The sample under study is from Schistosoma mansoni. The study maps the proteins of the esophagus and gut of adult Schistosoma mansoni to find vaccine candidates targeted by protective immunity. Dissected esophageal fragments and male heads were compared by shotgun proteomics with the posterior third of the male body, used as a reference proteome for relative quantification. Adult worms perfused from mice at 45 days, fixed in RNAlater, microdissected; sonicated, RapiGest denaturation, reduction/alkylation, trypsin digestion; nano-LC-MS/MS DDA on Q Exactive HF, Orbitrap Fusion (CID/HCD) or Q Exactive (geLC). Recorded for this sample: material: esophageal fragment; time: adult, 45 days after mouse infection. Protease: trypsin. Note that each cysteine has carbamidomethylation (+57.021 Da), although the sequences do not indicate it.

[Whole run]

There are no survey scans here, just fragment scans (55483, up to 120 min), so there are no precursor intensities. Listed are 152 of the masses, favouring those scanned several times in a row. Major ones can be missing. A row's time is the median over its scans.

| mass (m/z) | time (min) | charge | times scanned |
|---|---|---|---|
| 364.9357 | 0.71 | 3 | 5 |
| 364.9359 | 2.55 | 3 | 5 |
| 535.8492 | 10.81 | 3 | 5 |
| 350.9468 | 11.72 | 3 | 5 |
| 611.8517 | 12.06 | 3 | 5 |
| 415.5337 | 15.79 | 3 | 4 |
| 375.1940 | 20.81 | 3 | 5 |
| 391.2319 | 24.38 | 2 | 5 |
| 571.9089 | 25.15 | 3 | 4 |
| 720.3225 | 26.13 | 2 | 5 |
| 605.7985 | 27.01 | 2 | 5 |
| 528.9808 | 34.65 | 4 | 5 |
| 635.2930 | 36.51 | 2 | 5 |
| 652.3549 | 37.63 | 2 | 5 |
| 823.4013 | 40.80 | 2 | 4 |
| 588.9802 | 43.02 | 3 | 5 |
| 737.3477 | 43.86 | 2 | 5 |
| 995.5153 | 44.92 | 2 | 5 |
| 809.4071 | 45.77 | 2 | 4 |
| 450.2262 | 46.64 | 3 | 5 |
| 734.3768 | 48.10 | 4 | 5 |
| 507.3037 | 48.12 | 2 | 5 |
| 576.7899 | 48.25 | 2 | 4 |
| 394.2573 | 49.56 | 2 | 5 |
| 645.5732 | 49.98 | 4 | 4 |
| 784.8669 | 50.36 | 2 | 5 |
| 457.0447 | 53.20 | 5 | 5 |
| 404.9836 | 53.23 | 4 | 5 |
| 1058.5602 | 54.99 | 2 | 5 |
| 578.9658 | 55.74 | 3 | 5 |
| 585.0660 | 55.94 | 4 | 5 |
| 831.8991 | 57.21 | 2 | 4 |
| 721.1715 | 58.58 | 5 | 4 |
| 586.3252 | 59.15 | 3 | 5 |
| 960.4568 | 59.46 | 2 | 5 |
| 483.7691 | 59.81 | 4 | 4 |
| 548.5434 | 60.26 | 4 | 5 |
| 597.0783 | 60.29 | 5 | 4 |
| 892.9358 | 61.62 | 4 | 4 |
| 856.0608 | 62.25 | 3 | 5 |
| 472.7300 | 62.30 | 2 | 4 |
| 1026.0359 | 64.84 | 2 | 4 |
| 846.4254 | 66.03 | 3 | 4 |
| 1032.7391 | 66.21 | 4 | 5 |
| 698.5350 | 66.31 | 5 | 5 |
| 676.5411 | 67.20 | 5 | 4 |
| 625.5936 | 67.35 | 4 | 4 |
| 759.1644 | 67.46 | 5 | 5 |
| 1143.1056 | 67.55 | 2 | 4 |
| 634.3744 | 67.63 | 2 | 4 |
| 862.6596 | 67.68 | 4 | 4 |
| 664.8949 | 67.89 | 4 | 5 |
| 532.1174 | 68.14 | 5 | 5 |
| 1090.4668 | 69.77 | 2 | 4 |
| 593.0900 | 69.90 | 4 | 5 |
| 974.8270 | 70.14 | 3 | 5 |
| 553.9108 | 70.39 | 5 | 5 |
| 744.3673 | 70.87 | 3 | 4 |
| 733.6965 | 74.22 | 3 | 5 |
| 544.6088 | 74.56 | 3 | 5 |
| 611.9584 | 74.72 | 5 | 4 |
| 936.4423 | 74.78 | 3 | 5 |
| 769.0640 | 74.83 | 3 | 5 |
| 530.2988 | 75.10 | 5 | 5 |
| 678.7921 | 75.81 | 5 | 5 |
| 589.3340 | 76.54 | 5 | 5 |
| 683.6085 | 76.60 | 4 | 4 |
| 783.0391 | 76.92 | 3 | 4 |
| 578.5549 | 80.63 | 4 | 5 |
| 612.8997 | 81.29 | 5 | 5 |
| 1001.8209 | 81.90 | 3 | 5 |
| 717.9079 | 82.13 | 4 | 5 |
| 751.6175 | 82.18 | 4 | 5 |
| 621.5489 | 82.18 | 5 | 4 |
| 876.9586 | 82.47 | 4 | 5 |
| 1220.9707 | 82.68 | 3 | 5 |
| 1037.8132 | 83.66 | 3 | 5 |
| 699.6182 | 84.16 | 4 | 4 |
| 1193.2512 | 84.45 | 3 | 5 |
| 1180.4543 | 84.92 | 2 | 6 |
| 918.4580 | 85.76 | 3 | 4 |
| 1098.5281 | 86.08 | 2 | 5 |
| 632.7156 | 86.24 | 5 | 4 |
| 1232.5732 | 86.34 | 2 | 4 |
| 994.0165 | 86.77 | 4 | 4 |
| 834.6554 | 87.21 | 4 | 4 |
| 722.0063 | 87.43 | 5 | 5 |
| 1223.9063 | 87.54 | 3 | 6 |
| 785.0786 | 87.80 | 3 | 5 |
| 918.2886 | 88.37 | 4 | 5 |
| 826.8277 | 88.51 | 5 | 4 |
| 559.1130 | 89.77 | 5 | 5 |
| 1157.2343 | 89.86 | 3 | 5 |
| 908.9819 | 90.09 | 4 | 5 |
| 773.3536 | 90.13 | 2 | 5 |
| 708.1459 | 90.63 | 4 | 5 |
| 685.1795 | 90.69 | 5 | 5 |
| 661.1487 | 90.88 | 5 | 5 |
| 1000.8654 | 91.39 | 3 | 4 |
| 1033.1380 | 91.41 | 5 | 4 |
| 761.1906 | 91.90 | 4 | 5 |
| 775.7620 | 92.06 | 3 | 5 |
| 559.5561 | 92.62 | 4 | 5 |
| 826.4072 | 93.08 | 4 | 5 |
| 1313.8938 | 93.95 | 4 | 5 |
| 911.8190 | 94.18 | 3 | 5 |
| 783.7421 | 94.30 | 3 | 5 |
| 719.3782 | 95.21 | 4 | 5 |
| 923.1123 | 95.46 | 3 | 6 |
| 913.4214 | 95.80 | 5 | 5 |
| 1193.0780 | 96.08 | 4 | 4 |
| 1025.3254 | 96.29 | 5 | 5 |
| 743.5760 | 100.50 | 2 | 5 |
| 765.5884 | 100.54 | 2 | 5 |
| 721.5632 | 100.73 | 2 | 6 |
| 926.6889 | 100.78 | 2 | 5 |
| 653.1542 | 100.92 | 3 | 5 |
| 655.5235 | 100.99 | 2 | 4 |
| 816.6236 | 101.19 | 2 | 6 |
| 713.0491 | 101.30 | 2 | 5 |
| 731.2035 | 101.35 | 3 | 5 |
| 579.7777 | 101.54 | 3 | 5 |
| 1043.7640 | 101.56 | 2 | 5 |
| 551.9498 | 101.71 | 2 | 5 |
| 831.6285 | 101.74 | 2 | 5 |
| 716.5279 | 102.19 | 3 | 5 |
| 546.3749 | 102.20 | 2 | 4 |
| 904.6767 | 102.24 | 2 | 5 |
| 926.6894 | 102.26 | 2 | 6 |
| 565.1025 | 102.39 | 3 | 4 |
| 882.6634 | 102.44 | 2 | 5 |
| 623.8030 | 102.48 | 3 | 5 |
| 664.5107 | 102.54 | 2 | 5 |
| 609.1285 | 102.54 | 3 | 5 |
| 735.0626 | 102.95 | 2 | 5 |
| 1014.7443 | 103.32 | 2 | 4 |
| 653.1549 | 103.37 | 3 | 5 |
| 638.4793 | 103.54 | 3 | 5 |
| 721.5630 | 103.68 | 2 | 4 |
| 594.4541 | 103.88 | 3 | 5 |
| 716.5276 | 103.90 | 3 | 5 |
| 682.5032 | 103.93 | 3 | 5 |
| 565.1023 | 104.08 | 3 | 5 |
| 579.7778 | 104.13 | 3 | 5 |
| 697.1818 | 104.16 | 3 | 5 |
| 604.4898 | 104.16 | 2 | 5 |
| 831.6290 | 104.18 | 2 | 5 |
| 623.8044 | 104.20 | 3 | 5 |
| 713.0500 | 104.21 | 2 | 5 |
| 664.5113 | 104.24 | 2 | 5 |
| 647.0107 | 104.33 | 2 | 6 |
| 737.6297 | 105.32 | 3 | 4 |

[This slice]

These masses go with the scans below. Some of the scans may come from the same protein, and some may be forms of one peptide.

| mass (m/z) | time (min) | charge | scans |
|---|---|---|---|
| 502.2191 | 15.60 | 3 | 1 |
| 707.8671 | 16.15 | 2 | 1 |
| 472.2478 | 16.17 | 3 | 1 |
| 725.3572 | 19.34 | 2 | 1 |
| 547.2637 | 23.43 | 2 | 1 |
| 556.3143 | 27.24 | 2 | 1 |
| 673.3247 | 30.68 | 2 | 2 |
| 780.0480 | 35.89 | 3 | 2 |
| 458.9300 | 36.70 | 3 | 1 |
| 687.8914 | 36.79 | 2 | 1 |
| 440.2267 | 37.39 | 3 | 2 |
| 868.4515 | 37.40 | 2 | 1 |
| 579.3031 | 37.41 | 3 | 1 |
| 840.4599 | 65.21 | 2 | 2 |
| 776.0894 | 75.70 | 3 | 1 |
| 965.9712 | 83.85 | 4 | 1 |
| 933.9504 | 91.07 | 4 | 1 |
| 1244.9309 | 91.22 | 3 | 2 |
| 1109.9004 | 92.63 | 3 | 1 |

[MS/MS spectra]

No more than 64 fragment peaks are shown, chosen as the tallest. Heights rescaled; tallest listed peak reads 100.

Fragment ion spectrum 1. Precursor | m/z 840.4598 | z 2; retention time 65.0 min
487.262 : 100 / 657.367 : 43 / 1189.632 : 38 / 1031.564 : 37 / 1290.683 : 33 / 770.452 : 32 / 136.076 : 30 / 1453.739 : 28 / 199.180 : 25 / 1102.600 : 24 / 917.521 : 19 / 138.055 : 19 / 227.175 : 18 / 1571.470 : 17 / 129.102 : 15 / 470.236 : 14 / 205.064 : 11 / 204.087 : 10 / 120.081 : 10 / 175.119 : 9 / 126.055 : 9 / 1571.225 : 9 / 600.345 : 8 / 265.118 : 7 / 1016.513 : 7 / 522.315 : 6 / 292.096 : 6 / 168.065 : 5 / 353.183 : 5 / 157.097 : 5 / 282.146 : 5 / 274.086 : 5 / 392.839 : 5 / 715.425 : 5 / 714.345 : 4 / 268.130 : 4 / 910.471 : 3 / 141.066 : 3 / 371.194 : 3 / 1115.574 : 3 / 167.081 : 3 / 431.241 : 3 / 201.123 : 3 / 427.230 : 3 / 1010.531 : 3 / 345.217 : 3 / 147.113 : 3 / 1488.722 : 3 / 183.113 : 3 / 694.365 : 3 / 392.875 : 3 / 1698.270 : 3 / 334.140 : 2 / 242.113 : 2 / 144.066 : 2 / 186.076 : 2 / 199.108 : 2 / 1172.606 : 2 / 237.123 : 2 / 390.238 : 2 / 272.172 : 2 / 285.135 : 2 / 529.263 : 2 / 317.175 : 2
Sequence: LLYTSANFLGIPTNR [high, 99%]
From: Arginase (Q6WVP6)
Assignments: F immonium (120.081) | Y immonium (136.076) | y1 (175.119) | int. PT (199.108) | a2 (199.180) | b2 (227.175) | int. YT-CO (237.123) | int. YT (265.118) | b3 (390.238) | y4-NH3 (470.236) | y4 (487.262) | y5 (600.345) | y6 (657.367) | y7 (770.452) | b8 (910.471) | y8 (917.521) | y9 (1031.564) | y10 (1102.600) | y11-NH3 (1172.606) | y11 (1189.632) | y12 (1290.683) | y13 (1453.739)

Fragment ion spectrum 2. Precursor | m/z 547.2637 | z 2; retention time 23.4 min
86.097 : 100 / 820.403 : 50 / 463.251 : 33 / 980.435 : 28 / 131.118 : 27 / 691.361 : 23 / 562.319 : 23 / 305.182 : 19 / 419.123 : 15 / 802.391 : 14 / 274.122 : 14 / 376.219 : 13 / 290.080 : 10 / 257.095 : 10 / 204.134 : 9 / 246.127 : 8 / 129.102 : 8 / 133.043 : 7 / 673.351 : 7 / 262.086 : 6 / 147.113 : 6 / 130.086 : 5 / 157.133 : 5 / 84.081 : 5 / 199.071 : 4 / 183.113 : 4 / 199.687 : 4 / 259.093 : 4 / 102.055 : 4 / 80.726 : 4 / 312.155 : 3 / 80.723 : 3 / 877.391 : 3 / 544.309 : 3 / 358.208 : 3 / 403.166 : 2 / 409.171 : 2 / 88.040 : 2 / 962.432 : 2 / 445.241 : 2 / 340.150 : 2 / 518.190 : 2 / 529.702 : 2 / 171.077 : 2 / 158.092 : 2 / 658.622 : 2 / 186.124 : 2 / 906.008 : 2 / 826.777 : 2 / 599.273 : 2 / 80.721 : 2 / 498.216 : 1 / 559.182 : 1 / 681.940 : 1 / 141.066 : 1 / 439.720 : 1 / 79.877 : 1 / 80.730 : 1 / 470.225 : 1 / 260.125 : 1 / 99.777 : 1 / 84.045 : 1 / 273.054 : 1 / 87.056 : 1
Sequence: ICEEVSATGK [high, 99%]
From: Arginase (Q6WVP6)
Assignments: E-H2O immonium (84.045) | K-NH3 immonium (84.081) | L/I immonium (86.097) | E immonium (102.055) | y1-H2O (129.102) | y1-NH3 (130.086) | C(cam) immonium (133.043) | y1 (147.113) | y2-H2O (186.124) | y2 (204.134) | a2 (246.127) | int. EE (259.093) | int. SAT (260.125) | int. CE-CO (262.086) | b2 (274.122) | int. CE (290.080) | y3 (305.182) | y4-H2O (358.208) | y4 (376.219) | b3 (403.166) | int. CEE (419.123) | y5-H2O (445.241) | y5 (463.251) | int. CEEV (518.190) | y6-H2O (544.309) | y6 (562.319) | y7-H2O (673.351) | y7 (691.361) | y8-H2O (802.391) | y8 (820.403) | y9-H2O (962.432) | y9 (980.435)

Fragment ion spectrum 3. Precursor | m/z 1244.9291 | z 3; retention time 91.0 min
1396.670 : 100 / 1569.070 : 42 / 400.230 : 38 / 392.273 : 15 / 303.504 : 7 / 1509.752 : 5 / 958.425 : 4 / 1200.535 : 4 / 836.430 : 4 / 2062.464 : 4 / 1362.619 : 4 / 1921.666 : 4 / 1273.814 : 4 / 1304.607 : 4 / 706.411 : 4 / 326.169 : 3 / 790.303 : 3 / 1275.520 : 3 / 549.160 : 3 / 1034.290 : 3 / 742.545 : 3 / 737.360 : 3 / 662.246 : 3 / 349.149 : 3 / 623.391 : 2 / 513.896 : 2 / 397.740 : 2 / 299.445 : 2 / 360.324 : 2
Sequence: SNFFQLVAEDGIQLTDCGDIIPVELNEAEDPQR [fairly high, 90%]
From: Arginase (Q6WVP6)
Assignments: int. PVE (326.169) | b3 (349.149) | y3 (400.230) | b6 (737.360) | b7 (836.430) | y8 (958.425) | b12-NH3 (1304.607) | y12 (1396.670) | y13 (1509.752)

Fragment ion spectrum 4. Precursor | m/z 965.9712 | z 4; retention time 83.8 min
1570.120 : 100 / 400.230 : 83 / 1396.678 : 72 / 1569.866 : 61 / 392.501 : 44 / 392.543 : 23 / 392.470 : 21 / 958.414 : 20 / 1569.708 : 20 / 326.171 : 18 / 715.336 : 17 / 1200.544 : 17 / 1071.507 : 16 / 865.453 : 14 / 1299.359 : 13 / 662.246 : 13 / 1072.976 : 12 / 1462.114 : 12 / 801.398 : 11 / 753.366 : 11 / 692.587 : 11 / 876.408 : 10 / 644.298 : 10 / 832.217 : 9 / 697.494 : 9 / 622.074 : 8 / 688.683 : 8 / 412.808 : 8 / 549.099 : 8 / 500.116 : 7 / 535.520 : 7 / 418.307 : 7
Relative to scan 3, the neutral mass is about 128.09 Da heavier. Shared peaks include that scan's y3, y8 and y12. Shifted by that mass: that scan's b6 to 865.453 (b7 here).
Sequence: KSNFFQLVAEDGIQLTDCGDIIPVELNEAEDPQR [low, 60%]
From: Arginase (Q6WVP6), if the peptide is right
Assignments: int. PVE (326.171) | y3 (400.230) | y5 (644.298) | y6 (715.336) | b7 (865.453) | y8 (958.414) | y9 (1071.507) | y10 (1200.544) | y12 (1396.678)

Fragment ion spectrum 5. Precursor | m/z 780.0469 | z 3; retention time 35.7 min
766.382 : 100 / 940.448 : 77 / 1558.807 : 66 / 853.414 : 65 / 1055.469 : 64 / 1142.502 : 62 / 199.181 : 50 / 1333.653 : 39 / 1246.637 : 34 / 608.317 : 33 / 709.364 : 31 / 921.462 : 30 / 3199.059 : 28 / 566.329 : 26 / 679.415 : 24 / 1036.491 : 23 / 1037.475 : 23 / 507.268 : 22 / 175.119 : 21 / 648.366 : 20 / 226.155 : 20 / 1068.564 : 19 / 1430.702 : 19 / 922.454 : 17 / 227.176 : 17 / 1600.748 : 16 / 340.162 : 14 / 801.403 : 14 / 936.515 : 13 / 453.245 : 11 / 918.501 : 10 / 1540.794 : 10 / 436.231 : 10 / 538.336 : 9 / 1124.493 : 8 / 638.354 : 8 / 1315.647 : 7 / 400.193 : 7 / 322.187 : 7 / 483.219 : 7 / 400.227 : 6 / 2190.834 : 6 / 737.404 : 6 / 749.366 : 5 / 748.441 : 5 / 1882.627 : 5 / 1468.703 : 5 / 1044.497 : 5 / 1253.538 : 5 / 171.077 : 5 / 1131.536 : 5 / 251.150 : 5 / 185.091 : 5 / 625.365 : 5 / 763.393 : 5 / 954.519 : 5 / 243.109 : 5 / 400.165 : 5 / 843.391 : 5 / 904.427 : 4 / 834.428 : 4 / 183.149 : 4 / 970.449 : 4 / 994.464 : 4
Sequence: no reliable match

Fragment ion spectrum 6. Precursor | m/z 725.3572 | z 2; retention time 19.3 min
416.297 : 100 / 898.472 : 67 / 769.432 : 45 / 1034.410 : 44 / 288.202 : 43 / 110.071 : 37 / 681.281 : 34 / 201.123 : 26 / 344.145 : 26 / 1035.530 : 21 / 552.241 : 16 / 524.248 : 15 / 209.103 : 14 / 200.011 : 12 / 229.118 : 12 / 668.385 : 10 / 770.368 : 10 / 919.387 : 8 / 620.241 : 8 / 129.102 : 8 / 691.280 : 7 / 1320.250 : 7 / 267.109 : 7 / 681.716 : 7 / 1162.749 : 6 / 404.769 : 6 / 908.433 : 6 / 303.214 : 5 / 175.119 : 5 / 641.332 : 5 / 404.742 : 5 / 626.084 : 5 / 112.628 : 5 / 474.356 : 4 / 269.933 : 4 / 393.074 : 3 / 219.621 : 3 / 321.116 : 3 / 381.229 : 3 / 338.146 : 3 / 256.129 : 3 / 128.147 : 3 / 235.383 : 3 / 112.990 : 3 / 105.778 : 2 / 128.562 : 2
Sequence: DLDAHETHDIRK [high, 99%]
From: Arginase (Q6WVP6)
Assignments: H immonium (110.071) | y1-H2O (129.102) | a2 (201.123) | int. AH (209.103) | b2 (229.118) | int. HE (267.109) | y2 (303.214) | int. AHE (338.146) | b3 (344.145) | y3 (416.297) | a5 (524.248) | b5 (552.241) | y5 (668.385) | b6 (681.281) | y6 (769.432) | y7 (898.472) | b8 (919.387) | b9 (1034.410) | y8 (1035.530)

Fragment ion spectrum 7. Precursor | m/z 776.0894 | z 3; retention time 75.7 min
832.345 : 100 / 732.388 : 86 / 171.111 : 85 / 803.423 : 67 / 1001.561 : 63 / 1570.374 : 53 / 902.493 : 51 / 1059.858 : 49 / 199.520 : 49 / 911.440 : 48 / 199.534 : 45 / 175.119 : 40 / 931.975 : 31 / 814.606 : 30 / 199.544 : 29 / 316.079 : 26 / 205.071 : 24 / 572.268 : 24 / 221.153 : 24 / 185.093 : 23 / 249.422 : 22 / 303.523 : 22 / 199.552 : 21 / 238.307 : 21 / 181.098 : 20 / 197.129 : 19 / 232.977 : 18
Sequence: AVETGNPELITTVVVALQEQSK [fairly high, 90%]
From: Vacuolar protein sorting-associated protein 16 homolog (A0A3Q0KKM0)
Assignments: b2 (171.111) | b6 (572.268) | y6 (732.388) | y7 (803.423) | y8 (902.493) | b9 (911.440) | y9 (1001.561)

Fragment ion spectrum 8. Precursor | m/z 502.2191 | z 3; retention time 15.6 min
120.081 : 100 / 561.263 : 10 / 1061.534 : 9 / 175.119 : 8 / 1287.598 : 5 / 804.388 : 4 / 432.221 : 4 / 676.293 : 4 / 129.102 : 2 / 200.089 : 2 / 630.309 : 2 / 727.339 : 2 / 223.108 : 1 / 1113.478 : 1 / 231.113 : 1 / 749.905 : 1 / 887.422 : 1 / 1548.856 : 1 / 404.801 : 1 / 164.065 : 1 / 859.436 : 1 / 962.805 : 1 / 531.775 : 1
Sequence: no peptide assigned

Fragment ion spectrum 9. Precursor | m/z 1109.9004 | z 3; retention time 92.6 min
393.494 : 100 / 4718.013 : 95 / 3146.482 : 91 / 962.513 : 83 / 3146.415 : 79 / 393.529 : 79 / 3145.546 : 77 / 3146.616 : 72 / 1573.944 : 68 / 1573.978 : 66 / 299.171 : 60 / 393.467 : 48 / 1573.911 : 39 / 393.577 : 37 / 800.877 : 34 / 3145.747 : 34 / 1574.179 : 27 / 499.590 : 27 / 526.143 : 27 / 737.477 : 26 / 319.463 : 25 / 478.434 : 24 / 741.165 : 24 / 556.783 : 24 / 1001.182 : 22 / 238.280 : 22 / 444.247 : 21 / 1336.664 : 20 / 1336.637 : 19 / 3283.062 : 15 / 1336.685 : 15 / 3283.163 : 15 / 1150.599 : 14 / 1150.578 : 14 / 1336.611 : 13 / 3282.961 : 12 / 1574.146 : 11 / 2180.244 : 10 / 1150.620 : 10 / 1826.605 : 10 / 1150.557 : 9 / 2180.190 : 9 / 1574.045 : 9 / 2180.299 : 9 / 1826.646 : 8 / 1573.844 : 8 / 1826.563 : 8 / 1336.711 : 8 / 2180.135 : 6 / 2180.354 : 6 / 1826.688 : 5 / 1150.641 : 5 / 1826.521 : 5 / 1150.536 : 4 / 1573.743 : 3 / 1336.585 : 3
Sequence: AINIPANIDVLLCEQEVVADSTPAFEMVLR [low, 60%]
From: ATP-binding cassette sub-family F member 1 (C4QJ35), if the peptide is right
Assignments: b3 (299.171) | y8 (962.513) | y10 (1150.599) | y12 (1336.664)

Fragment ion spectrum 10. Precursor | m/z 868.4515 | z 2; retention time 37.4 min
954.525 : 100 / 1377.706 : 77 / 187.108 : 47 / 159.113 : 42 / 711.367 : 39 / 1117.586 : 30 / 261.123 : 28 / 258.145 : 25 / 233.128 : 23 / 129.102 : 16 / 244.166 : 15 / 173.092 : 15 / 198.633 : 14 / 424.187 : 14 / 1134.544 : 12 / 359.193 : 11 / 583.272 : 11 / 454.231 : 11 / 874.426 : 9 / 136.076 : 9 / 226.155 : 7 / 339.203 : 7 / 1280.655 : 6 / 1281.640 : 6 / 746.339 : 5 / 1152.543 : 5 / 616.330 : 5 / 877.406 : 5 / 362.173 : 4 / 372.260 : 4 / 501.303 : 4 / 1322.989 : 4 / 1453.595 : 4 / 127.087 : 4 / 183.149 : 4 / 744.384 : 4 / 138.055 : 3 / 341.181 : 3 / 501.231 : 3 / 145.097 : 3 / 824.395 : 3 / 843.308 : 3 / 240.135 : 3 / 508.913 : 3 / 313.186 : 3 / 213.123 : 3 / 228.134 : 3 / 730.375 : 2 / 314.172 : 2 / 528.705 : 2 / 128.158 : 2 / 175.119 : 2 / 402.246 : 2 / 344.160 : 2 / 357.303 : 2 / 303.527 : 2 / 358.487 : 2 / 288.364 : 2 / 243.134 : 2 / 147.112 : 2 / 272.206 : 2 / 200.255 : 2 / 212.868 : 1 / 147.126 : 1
Sequence: SVATPYYPIQDEKPK [high, 99%]
From: Arginase (Q6WVP6)
Assignments: y1-H2O (129.102) | Y immonium (136.076) | int. AT-CO (145.097) | y1 (147.112) | a2 (159.113) | int. AT (173.092) | b2 (187.108) | y2-H2O (226.155) | int. PY-CO (233.128) | b3-H2O (240.135) | y2 (244.166) | b3 (258.145) | int. PY (261.123) | int. PIQ (339.203) | b4-H2O (341.181) | int. TPY-H2O (344.160) | b4 (359.193) | int. TPY (362.173) | y3 (372.260) | int. PYY (424.187) | int. PIQD (454.231) | int. QDEK (501.231) | y4 (501.303) | int. PIQDE (583.272) | y5 (616.330) | int. PIQDEK (711.367) | y6 (744.384) | y8 (954.525) | y9 (1117.586) | y10 (1280.655) | y11 (1377.706)

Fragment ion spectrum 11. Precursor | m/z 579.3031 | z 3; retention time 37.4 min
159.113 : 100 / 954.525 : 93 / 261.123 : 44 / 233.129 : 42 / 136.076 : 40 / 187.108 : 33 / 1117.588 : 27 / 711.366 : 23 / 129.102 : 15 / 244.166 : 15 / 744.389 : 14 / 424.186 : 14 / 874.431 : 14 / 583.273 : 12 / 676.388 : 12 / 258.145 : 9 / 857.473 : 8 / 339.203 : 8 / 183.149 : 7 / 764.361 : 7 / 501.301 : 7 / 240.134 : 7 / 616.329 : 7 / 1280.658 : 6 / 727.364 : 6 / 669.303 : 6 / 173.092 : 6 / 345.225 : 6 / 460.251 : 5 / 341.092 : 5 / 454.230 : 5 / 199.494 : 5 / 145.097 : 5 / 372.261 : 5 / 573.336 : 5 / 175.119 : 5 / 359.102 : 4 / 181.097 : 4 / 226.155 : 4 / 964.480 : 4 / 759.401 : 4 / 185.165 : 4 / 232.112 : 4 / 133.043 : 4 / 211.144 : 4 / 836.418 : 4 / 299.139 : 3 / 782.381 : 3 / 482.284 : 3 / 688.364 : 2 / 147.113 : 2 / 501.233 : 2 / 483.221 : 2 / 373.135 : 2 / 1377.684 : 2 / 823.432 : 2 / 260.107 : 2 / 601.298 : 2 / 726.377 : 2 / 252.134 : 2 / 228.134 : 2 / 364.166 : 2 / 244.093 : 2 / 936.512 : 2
The same neutral mass as scan 10, in a different charge state and at about the same time. The peaks in common include scan 10's y2, y3, y4, y5, y6, y8, y9 and y10.
Sequence: SVATPYYPIQDEKPK [high, 99%]
From: Arginase (Q6WVP6)
Assignments: y1-H2O (129.102) | Y immonium (136.076) | int. AT-CO (145.097) | y1 (147.113) | a2 (159.113) | int. AT (173.092) | int. PI-CO (183.149) | b2 (187.108) | int. PI (211.144) | y2-H2O (226.155) | int. PY-CO (233.129) | b3-H2O (240.134) | int. QD (244.093) | y2 (244.166) | b3 (258.145) | int. PY (261.123) | int. PIQ (339.203) | y3 (372.261) | int. QDE (373.135) | int. PYY (424.186) | int. PIQD (454.230) | int. QDEK (501.233) | y4 (501.301) | int. PIQDE (583.273) | b6-H2O (601.298) | y5 (616.329) | int. PIQDEK (711.366) | y6-H2O (726.377) | y6-NH3 (727.364) | y6 (744.389) | b7-H2O (764.361) | y7 (857.473) | y8-H2O (936.512) | y8 (954.525) | y9 (1117.588) | y10 (1280.658)

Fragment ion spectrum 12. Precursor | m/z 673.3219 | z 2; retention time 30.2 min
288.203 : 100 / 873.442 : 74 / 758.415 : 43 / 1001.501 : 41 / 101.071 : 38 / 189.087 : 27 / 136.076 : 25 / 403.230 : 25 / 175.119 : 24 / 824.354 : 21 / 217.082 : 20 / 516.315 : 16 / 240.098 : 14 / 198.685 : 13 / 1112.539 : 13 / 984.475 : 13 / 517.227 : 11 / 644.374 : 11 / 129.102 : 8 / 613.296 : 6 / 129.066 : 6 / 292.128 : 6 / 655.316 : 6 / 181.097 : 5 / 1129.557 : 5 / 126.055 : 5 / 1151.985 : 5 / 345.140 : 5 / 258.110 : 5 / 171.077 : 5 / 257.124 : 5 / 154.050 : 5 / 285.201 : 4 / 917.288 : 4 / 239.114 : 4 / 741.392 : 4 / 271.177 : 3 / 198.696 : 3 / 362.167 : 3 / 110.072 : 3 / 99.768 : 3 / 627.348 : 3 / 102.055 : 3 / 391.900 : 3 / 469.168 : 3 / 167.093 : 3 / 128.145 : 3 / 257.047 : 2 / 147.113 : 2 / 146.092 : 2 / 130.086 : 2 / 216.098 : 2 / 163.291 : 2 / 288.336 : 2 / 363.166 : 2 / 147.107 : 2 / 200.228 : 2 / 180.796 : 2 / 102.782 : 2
Sequence: SEQQDNQLDIR [high, 99%]
From: ATP-binding cassette sub-family F member 1 (C4QJ35)
Assignments: Q immonium (101.071) | E immonium (102.055) | y1 (175.119) | a2 (189.087) | b2 (217.082) | int. EQ-H2O (240.098) | int. QQ (257.124) | int. EQ (258.110) | y2-NH3 (271.177) | y2 (288.203) | b3 (345.140) | y3 (403.230) | y4 (516.315) | y5-NH3 (627.348) | y5 (644.374) | y6-NH3 (741.392) | y6 (758.415) | y7 (873.442) | y8-NH3 (984.475) | y8 (1001.501) | y9-NH3 (1112.539) | y9 (1129.557)

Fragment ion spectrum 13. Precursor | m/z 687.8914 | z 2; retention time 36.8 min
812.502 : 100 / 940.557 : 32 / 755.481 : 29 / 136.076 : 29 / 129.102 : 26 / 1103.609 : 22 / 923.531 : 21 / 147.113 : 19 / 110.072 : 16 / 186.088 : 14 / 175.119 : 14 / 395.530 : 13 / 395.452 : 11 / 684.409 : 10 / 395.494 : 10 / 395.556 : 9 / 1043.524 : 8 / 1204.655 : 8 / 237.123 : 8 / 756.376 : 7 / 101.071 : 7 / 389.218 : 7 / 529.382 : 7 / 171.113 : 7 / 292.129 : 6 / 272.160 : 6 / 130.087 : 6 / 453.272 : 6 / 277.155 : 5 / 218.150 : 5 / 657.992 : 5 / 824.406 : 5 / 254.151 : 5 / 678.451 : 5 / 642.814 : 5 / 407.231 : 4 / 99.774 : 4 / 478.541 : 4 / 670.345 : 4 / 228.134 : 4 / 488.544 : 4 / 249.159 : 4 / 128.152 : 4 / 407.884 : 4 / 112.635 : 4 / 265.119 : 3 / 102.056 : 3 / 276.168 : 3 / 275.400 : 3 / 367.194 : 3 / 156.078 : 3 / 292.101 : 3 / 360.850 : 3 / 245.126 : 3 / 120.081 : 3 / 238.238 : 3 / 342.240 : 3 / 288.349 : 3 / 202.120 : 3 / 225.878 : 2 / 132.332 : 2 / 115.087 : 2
Sequence: IGTYQGPELIRK [high, 99%]
From: Arginase (Q6WVP6)
Assignments: Q immonium (101.071) | E immonium (102.056) | y1-H2O (129.102) | y1-NH3 (130.087) | Y immonium (136.076) | y1 (147.113) | b2 (171.113) | int. QG (186.088) | int. TY-CO (237.123) | b3-H2O (254.151) | int. TY (265.119) | b3 (272.160) | int. YQ (292.129) | int. PELI (453.272) | y4 (529.382) | y6 (755.481) | y7 (812.502) | y8-NH3 (923.531) | y8 (940.557) | y9 (1103.609) | y10 (1204.655)

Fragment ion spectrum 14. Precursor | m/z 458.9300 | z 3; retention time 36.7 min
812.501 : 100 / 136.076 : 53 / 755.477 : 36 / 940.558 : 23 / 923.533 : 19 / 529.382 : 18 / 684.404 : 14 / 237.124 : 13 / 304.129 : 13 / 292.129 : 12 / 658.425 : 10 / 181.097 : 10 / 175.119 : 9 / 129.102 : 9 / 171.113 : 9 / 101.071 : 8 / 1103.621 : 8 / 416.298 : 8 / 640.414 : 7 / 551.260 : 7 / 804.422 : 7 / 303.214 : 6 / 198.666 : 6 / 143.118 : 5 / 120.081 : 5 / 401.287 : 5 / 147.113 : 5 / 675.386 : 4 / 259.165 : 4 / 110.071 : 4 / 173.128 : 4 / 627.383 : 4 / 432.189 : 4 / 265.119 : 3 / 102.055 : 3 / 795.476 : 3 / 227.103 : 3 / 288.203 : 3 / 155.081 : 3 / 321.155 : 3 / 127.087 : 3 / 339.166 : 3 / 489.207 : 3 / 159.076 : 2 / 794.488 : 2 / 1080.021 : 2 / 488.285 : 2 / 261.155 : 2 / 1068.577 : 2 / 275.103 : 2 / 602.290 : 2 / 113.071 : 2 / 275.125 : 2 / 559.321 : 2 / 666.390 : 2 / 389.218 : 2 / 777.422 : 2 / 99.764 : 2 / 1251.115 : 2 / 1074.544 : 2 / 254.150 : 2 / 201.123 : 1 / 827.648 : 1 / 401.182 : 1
Same neutral mass as scan 13, at another charge and at about the same time. Shared peaks include scan 13's b2, y1, y4, y6, y7, y8 and y9.
Sequence: IGTYQGPELIRK [high, 99%]
From: Arginase (Q6WVP6)
Assignments: Q immonium (101.071) | E immonium (102.055) | int. GP-CO (127.087) | y1-H2O (129.102) | Y immonium (136.076) | a2 (143.118) | y1 (147.113) | int. GP (155.081) | int. GT (159.076) | b2 (171.113) | int. PE (227.103) | int. TY-CO (237.124) | b3-H2O (254.150) | int. TY (265.119) | int. YQ (292.129) | y2 (303.214) | y3 (416.298) | y4 (529.382) | b6-H2O (602.290) | y5-H2O (640.414) | y5 (658.425) | y6 (755.477) | y7-H2O (794.488) | y7-NH3 (795.476) | y7 (812.501) | y8-NH3 (923.533) | y8 (940.558) | y9 (1103.621)

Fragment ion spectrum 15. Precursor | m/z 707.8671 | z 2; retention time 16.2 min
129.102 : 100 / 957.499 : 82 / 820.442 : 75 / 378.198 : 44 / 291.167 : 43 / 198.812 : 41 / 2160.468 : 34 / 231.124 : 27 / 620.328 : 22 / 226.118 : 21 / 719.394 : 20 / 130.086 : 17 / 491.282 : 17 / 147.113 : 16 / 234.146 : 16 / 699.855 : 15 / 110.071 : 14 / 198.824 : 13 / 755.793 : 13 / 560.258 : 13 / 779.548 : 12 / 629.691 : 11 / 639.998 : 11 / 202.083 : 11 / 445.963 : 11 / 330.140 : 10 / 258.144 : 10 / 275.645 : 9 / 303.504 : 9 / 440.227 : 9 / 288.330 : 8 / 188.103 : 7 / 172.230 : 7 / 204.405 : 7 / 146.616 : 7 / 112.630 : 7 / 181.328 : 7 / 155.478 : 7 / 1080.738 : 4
Sequence: QSNKHTVELSGSK [high, 99%]
From: Arginase (Q6WVP6)
Assignments: H immonium (110.071) | y1-H2O (129.102) | y1-NH3 (130.086) | y1 (147.113) | a2 (188.103) | int. SN (202.083) | y2 (234.146) | int. LSG (258.144) | y3 (291.167) | b3 (330.140) | y4 (378.198) | b4-H2O (440.227) | y5 (491.282) | y6 (620.328) | y7 (719.394) | y8 (820.442) | y9 (957.499)

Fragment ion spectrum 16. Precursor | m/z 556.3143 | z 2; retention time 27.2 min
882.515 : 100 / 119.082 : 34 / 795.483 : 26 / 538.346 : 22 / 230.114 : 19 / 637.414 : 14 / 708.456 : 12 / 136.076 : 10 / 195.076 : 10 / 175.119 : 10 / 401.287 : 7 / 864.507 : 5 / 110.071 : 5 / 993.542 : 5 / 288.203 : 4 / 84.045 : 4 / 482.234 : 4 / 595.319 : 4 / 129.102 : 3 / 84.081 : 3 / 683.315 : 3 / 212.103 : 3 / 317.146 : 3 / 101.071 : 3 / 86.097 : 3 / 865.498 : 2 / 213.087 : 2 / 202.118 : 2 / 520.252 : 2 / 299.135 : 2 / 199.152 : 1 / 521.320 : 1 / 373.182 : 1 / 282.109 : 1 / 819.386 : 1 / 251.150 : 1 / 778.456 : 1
Sequence: TQSSAVHILR [high, 99%]
From: Arginase (Q6WVP6)
Assignments: Q-NH3 immonium (84.045) | L/I immonium (86.097) | Q immonium (101.071) | H immonium (110.071) | y1 (175.119) | a2 (202.118) | b2-H2O (212.103) | b2-NH3 (213.087) | b2 (230.114) | int. HI (251.150) | y2 (288.203) | b3-H2O (299.135) | b3 (317.146) | y3 (401.287) | y4-NH3 (521.320) | y4 (538.346) | y5 (637.414) | y6 (708.456) | y7-NH3 (778.456) | y7 (795.483) | y8-H2O (864.507) | y8 (882.515) | y9-NH3 (993.542)

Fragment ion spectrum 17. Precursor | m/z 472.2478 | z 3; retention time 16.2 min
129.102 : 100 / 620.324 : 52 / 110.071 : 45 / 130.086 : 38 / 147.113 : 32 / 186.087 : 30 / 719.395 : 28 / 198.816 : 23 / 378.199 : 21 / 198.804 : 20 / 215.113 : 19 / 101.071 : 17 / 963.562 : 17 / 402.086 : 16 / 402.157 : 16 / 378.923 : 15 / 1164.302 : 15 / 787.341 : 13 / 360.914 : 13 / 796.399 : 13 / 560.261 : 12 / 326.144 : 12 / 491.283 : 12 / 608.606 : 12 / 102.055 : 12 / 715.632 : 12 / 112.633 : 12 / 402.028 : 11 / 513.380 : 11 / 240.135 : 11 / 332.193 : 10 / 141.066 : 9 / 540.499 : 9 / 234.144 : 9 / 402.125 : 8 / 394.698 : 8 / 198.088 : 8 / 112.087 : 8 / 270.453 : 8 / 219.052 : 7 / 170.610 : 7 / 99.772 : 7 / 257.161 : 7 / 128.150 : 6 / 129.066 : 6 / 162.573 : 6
Same neutral mass as scan 15, in a different charge state and at about the same time. The peaks in common include scan 15's y1, y2, y4, y5, y6 and y7.
Sequence: QSNKHTVELSGSK [high, 99%]
From: Arginase (Q6WVP6)
Assignments: a1 (101.071) | E immonium (102.055) | H immonium (110.071) | y1-H2O (129.102) | y1-NH3 (130.086) | y1 (147.113) | b2-H2O (198.088) | y2 (234.144) | y4 (378.199) | y5 (491.283) | y6 (620.324) | y7 (719.395)

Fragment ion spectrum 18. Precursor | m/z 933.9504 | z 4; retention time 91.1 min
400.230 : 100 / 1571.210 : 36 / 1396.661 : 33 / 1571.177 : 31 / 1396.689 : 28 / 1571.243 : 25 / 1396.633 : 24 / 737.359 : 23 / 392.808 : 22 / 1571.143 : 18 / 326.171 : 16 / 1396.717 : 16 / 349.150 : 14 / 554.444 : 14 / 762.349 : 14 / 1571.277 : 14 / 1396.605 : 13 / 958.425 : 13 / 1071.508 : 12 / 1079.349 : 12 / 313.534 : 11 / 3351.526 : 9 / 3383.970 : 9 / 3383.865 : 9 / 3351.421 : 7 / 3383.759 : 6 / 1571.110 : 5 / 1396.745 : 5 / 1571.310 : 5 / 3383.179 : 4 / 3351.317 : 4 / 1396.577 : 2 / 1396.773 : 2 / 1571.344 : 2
Same neutral mass as scan 3, in a different charge state and at about the same time. Recurring here: that scan's b3, b6, y3, y8 and y12.
Sequence: SNFFQLVAEDGIQLTDCGDIIPVELNEAEDPQR [low, 60%]
From: Arginase (Q6WVP6), if the peptide is right
Assignments: int. PVE (326.171) | b3 (349.150) | y3 (400.230) | b6 (737.359) | y8 (958.425) | y9 (1071.508) | y12 (1396.661)

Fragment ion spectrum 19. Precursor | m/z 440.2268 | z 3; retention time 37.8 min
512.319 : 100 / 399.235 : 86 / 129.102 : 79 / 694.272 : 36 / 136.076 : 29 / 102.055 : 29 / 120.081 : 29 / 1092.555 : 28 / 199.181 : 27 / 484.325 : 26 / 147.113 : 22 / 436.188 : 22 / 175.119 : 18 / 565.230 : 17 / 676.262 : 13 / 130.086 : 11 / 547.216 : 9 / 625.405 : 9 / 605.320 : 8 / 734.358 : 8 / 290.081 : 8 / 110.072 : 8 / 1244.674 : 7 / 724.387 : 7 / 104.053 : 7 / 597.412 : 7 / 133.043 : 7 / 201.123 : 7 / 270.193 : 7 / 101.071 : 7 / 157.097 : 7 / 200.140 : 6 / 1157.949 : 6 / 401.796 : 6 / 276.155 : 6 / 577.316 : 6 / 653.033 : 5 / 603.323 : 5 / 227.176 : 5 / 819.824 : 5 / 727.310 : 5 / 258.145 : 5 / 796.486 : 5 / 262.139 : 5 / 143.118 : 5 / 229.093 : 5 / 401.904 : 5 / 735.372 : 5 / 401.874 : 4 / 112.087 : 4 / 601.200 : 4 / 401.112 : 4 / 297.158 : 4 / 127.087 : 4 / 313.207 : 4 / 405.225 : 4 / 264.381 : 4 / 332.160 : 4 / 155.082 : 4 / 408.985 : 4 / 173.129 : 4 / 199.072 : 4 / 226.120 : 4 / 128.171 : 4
Sequence: RLELLEECEK [high, 99%]
From: ATP-binding cassette sub-family F member 1 (C4QJ35)
Assignments: E immonium (102.055) | R-NH3 immonium (112.087) | b2-NH3++ (127.087) | y1-H2O (129.102) | y1-NH3 (130.086) | C(cam) immonium (133.043) | y1 (147.113) | int. LL-CO (199.181) | int. LL (227.176) | y2-H2O (258.145) | b2 (270.193) | y2 (276.155) | int. EC (290.081) | b5++ (313.207) | b3 (399.235) | y3 (436.188) | a4 (484.325) | b4 (512.319) | y4-H2O (547.216) | y4 (565.230) | a5 (597.412) | b5 (625.405) | y5-H2O (676.262) | y5 (694.272)

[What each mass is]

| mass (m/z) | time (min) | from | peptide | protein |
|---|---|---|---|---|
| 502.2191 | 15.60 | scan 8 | no label | - |
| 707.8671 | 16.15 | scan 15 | QSNKHTVELSGSK | Arginase (Q6WVP6) |
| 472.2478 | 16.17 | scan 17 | QSNKHTVELSGSK | Arginase (Q6WVP6) |
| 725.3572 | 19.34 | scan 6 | DLDAHETHDIRK | Arginase (Q6WVP6) |
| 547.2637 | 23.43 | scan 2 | ICEEVSATGK | Arginase (Q6WVP6) |
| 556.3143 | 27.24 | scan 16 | TQSSAVHILR | Arginase (Q6WVP6) |
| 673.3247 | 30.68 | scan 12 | SEQQDNQLDIR | ATP-binding cassette sub-family F member 1 (C4QJ35) |
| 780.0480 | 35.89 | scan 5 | no label | - |
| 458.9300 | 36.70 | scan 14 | IGTYQGPELIRK | Arginase (Q6WVP6) |
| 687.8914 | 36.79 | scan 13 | IGTYQGPELIRK | Arginase (Q6WVP6) |
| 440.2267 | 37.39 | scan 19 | RLELLEECEK | ATP-binding cassette sub-family F member 1 (C4QJ35) |
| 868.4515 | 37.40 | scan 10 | SVATPYYPIQDEKPK | Arginase (Q6WVP6) |
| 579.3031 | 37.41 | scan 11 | SVATPYYPIQDEKPK | Arginase (Q6WVP6) |
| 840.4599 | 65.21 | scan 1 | LLYTSANFLGIPTNR | Arginase (Q6WVP6) |
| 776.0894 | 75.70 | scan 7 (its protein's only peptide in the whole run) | AVETGNPELITTVVVALQEQSK | Vacuolar protein sorting-associated protein 16 homolog (A0A3Q0KKM0) (rests on one peptide) |
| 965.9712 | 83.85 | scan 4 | KSNFFQLVAEDGIQLTDCGDIIPVELNEAEDPQR (uncertain) | Arginase (Q6WVP6), if the peptide is right |
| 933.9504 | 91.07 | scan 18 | SNFFQLVAEDGIQLTDCGDIIPVELNEAEDPQR (uncertain) | Arginase (Q6WVP6), if the peptide is right |
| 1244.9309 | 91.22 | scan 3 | SNFFQLVAEDGIQLTDCGDIIPVELNEAEDPQR | Arginase (Q6WVP6) |
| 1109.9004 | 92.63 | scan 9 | AINIPANIDVLLCEQEVVADSTPAFEMVLR (uncertain) | ATP-binding cassette sub-family F member 1 (C4QJ35), if the peptide is right |

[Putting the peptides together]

- Scans 1, 2, 3, 6, 10, 11, 13, 14, 15, 16 and 17: 8 peptides of Arginase (Q6WVP6). These scans cover residues 4-33, 38-82, 108-120, 211-222, 290-299 and 321-330 of its 364 residues. Scans 4 and 18 may belong here too.
- Scans 12 and 19: 2 peptides of ATP-binding cassette sub-family F member 1 (C4QJ35). These scans cover residues 438-448 and 530-539 of its 998 residues. Scan 9 may belong here too.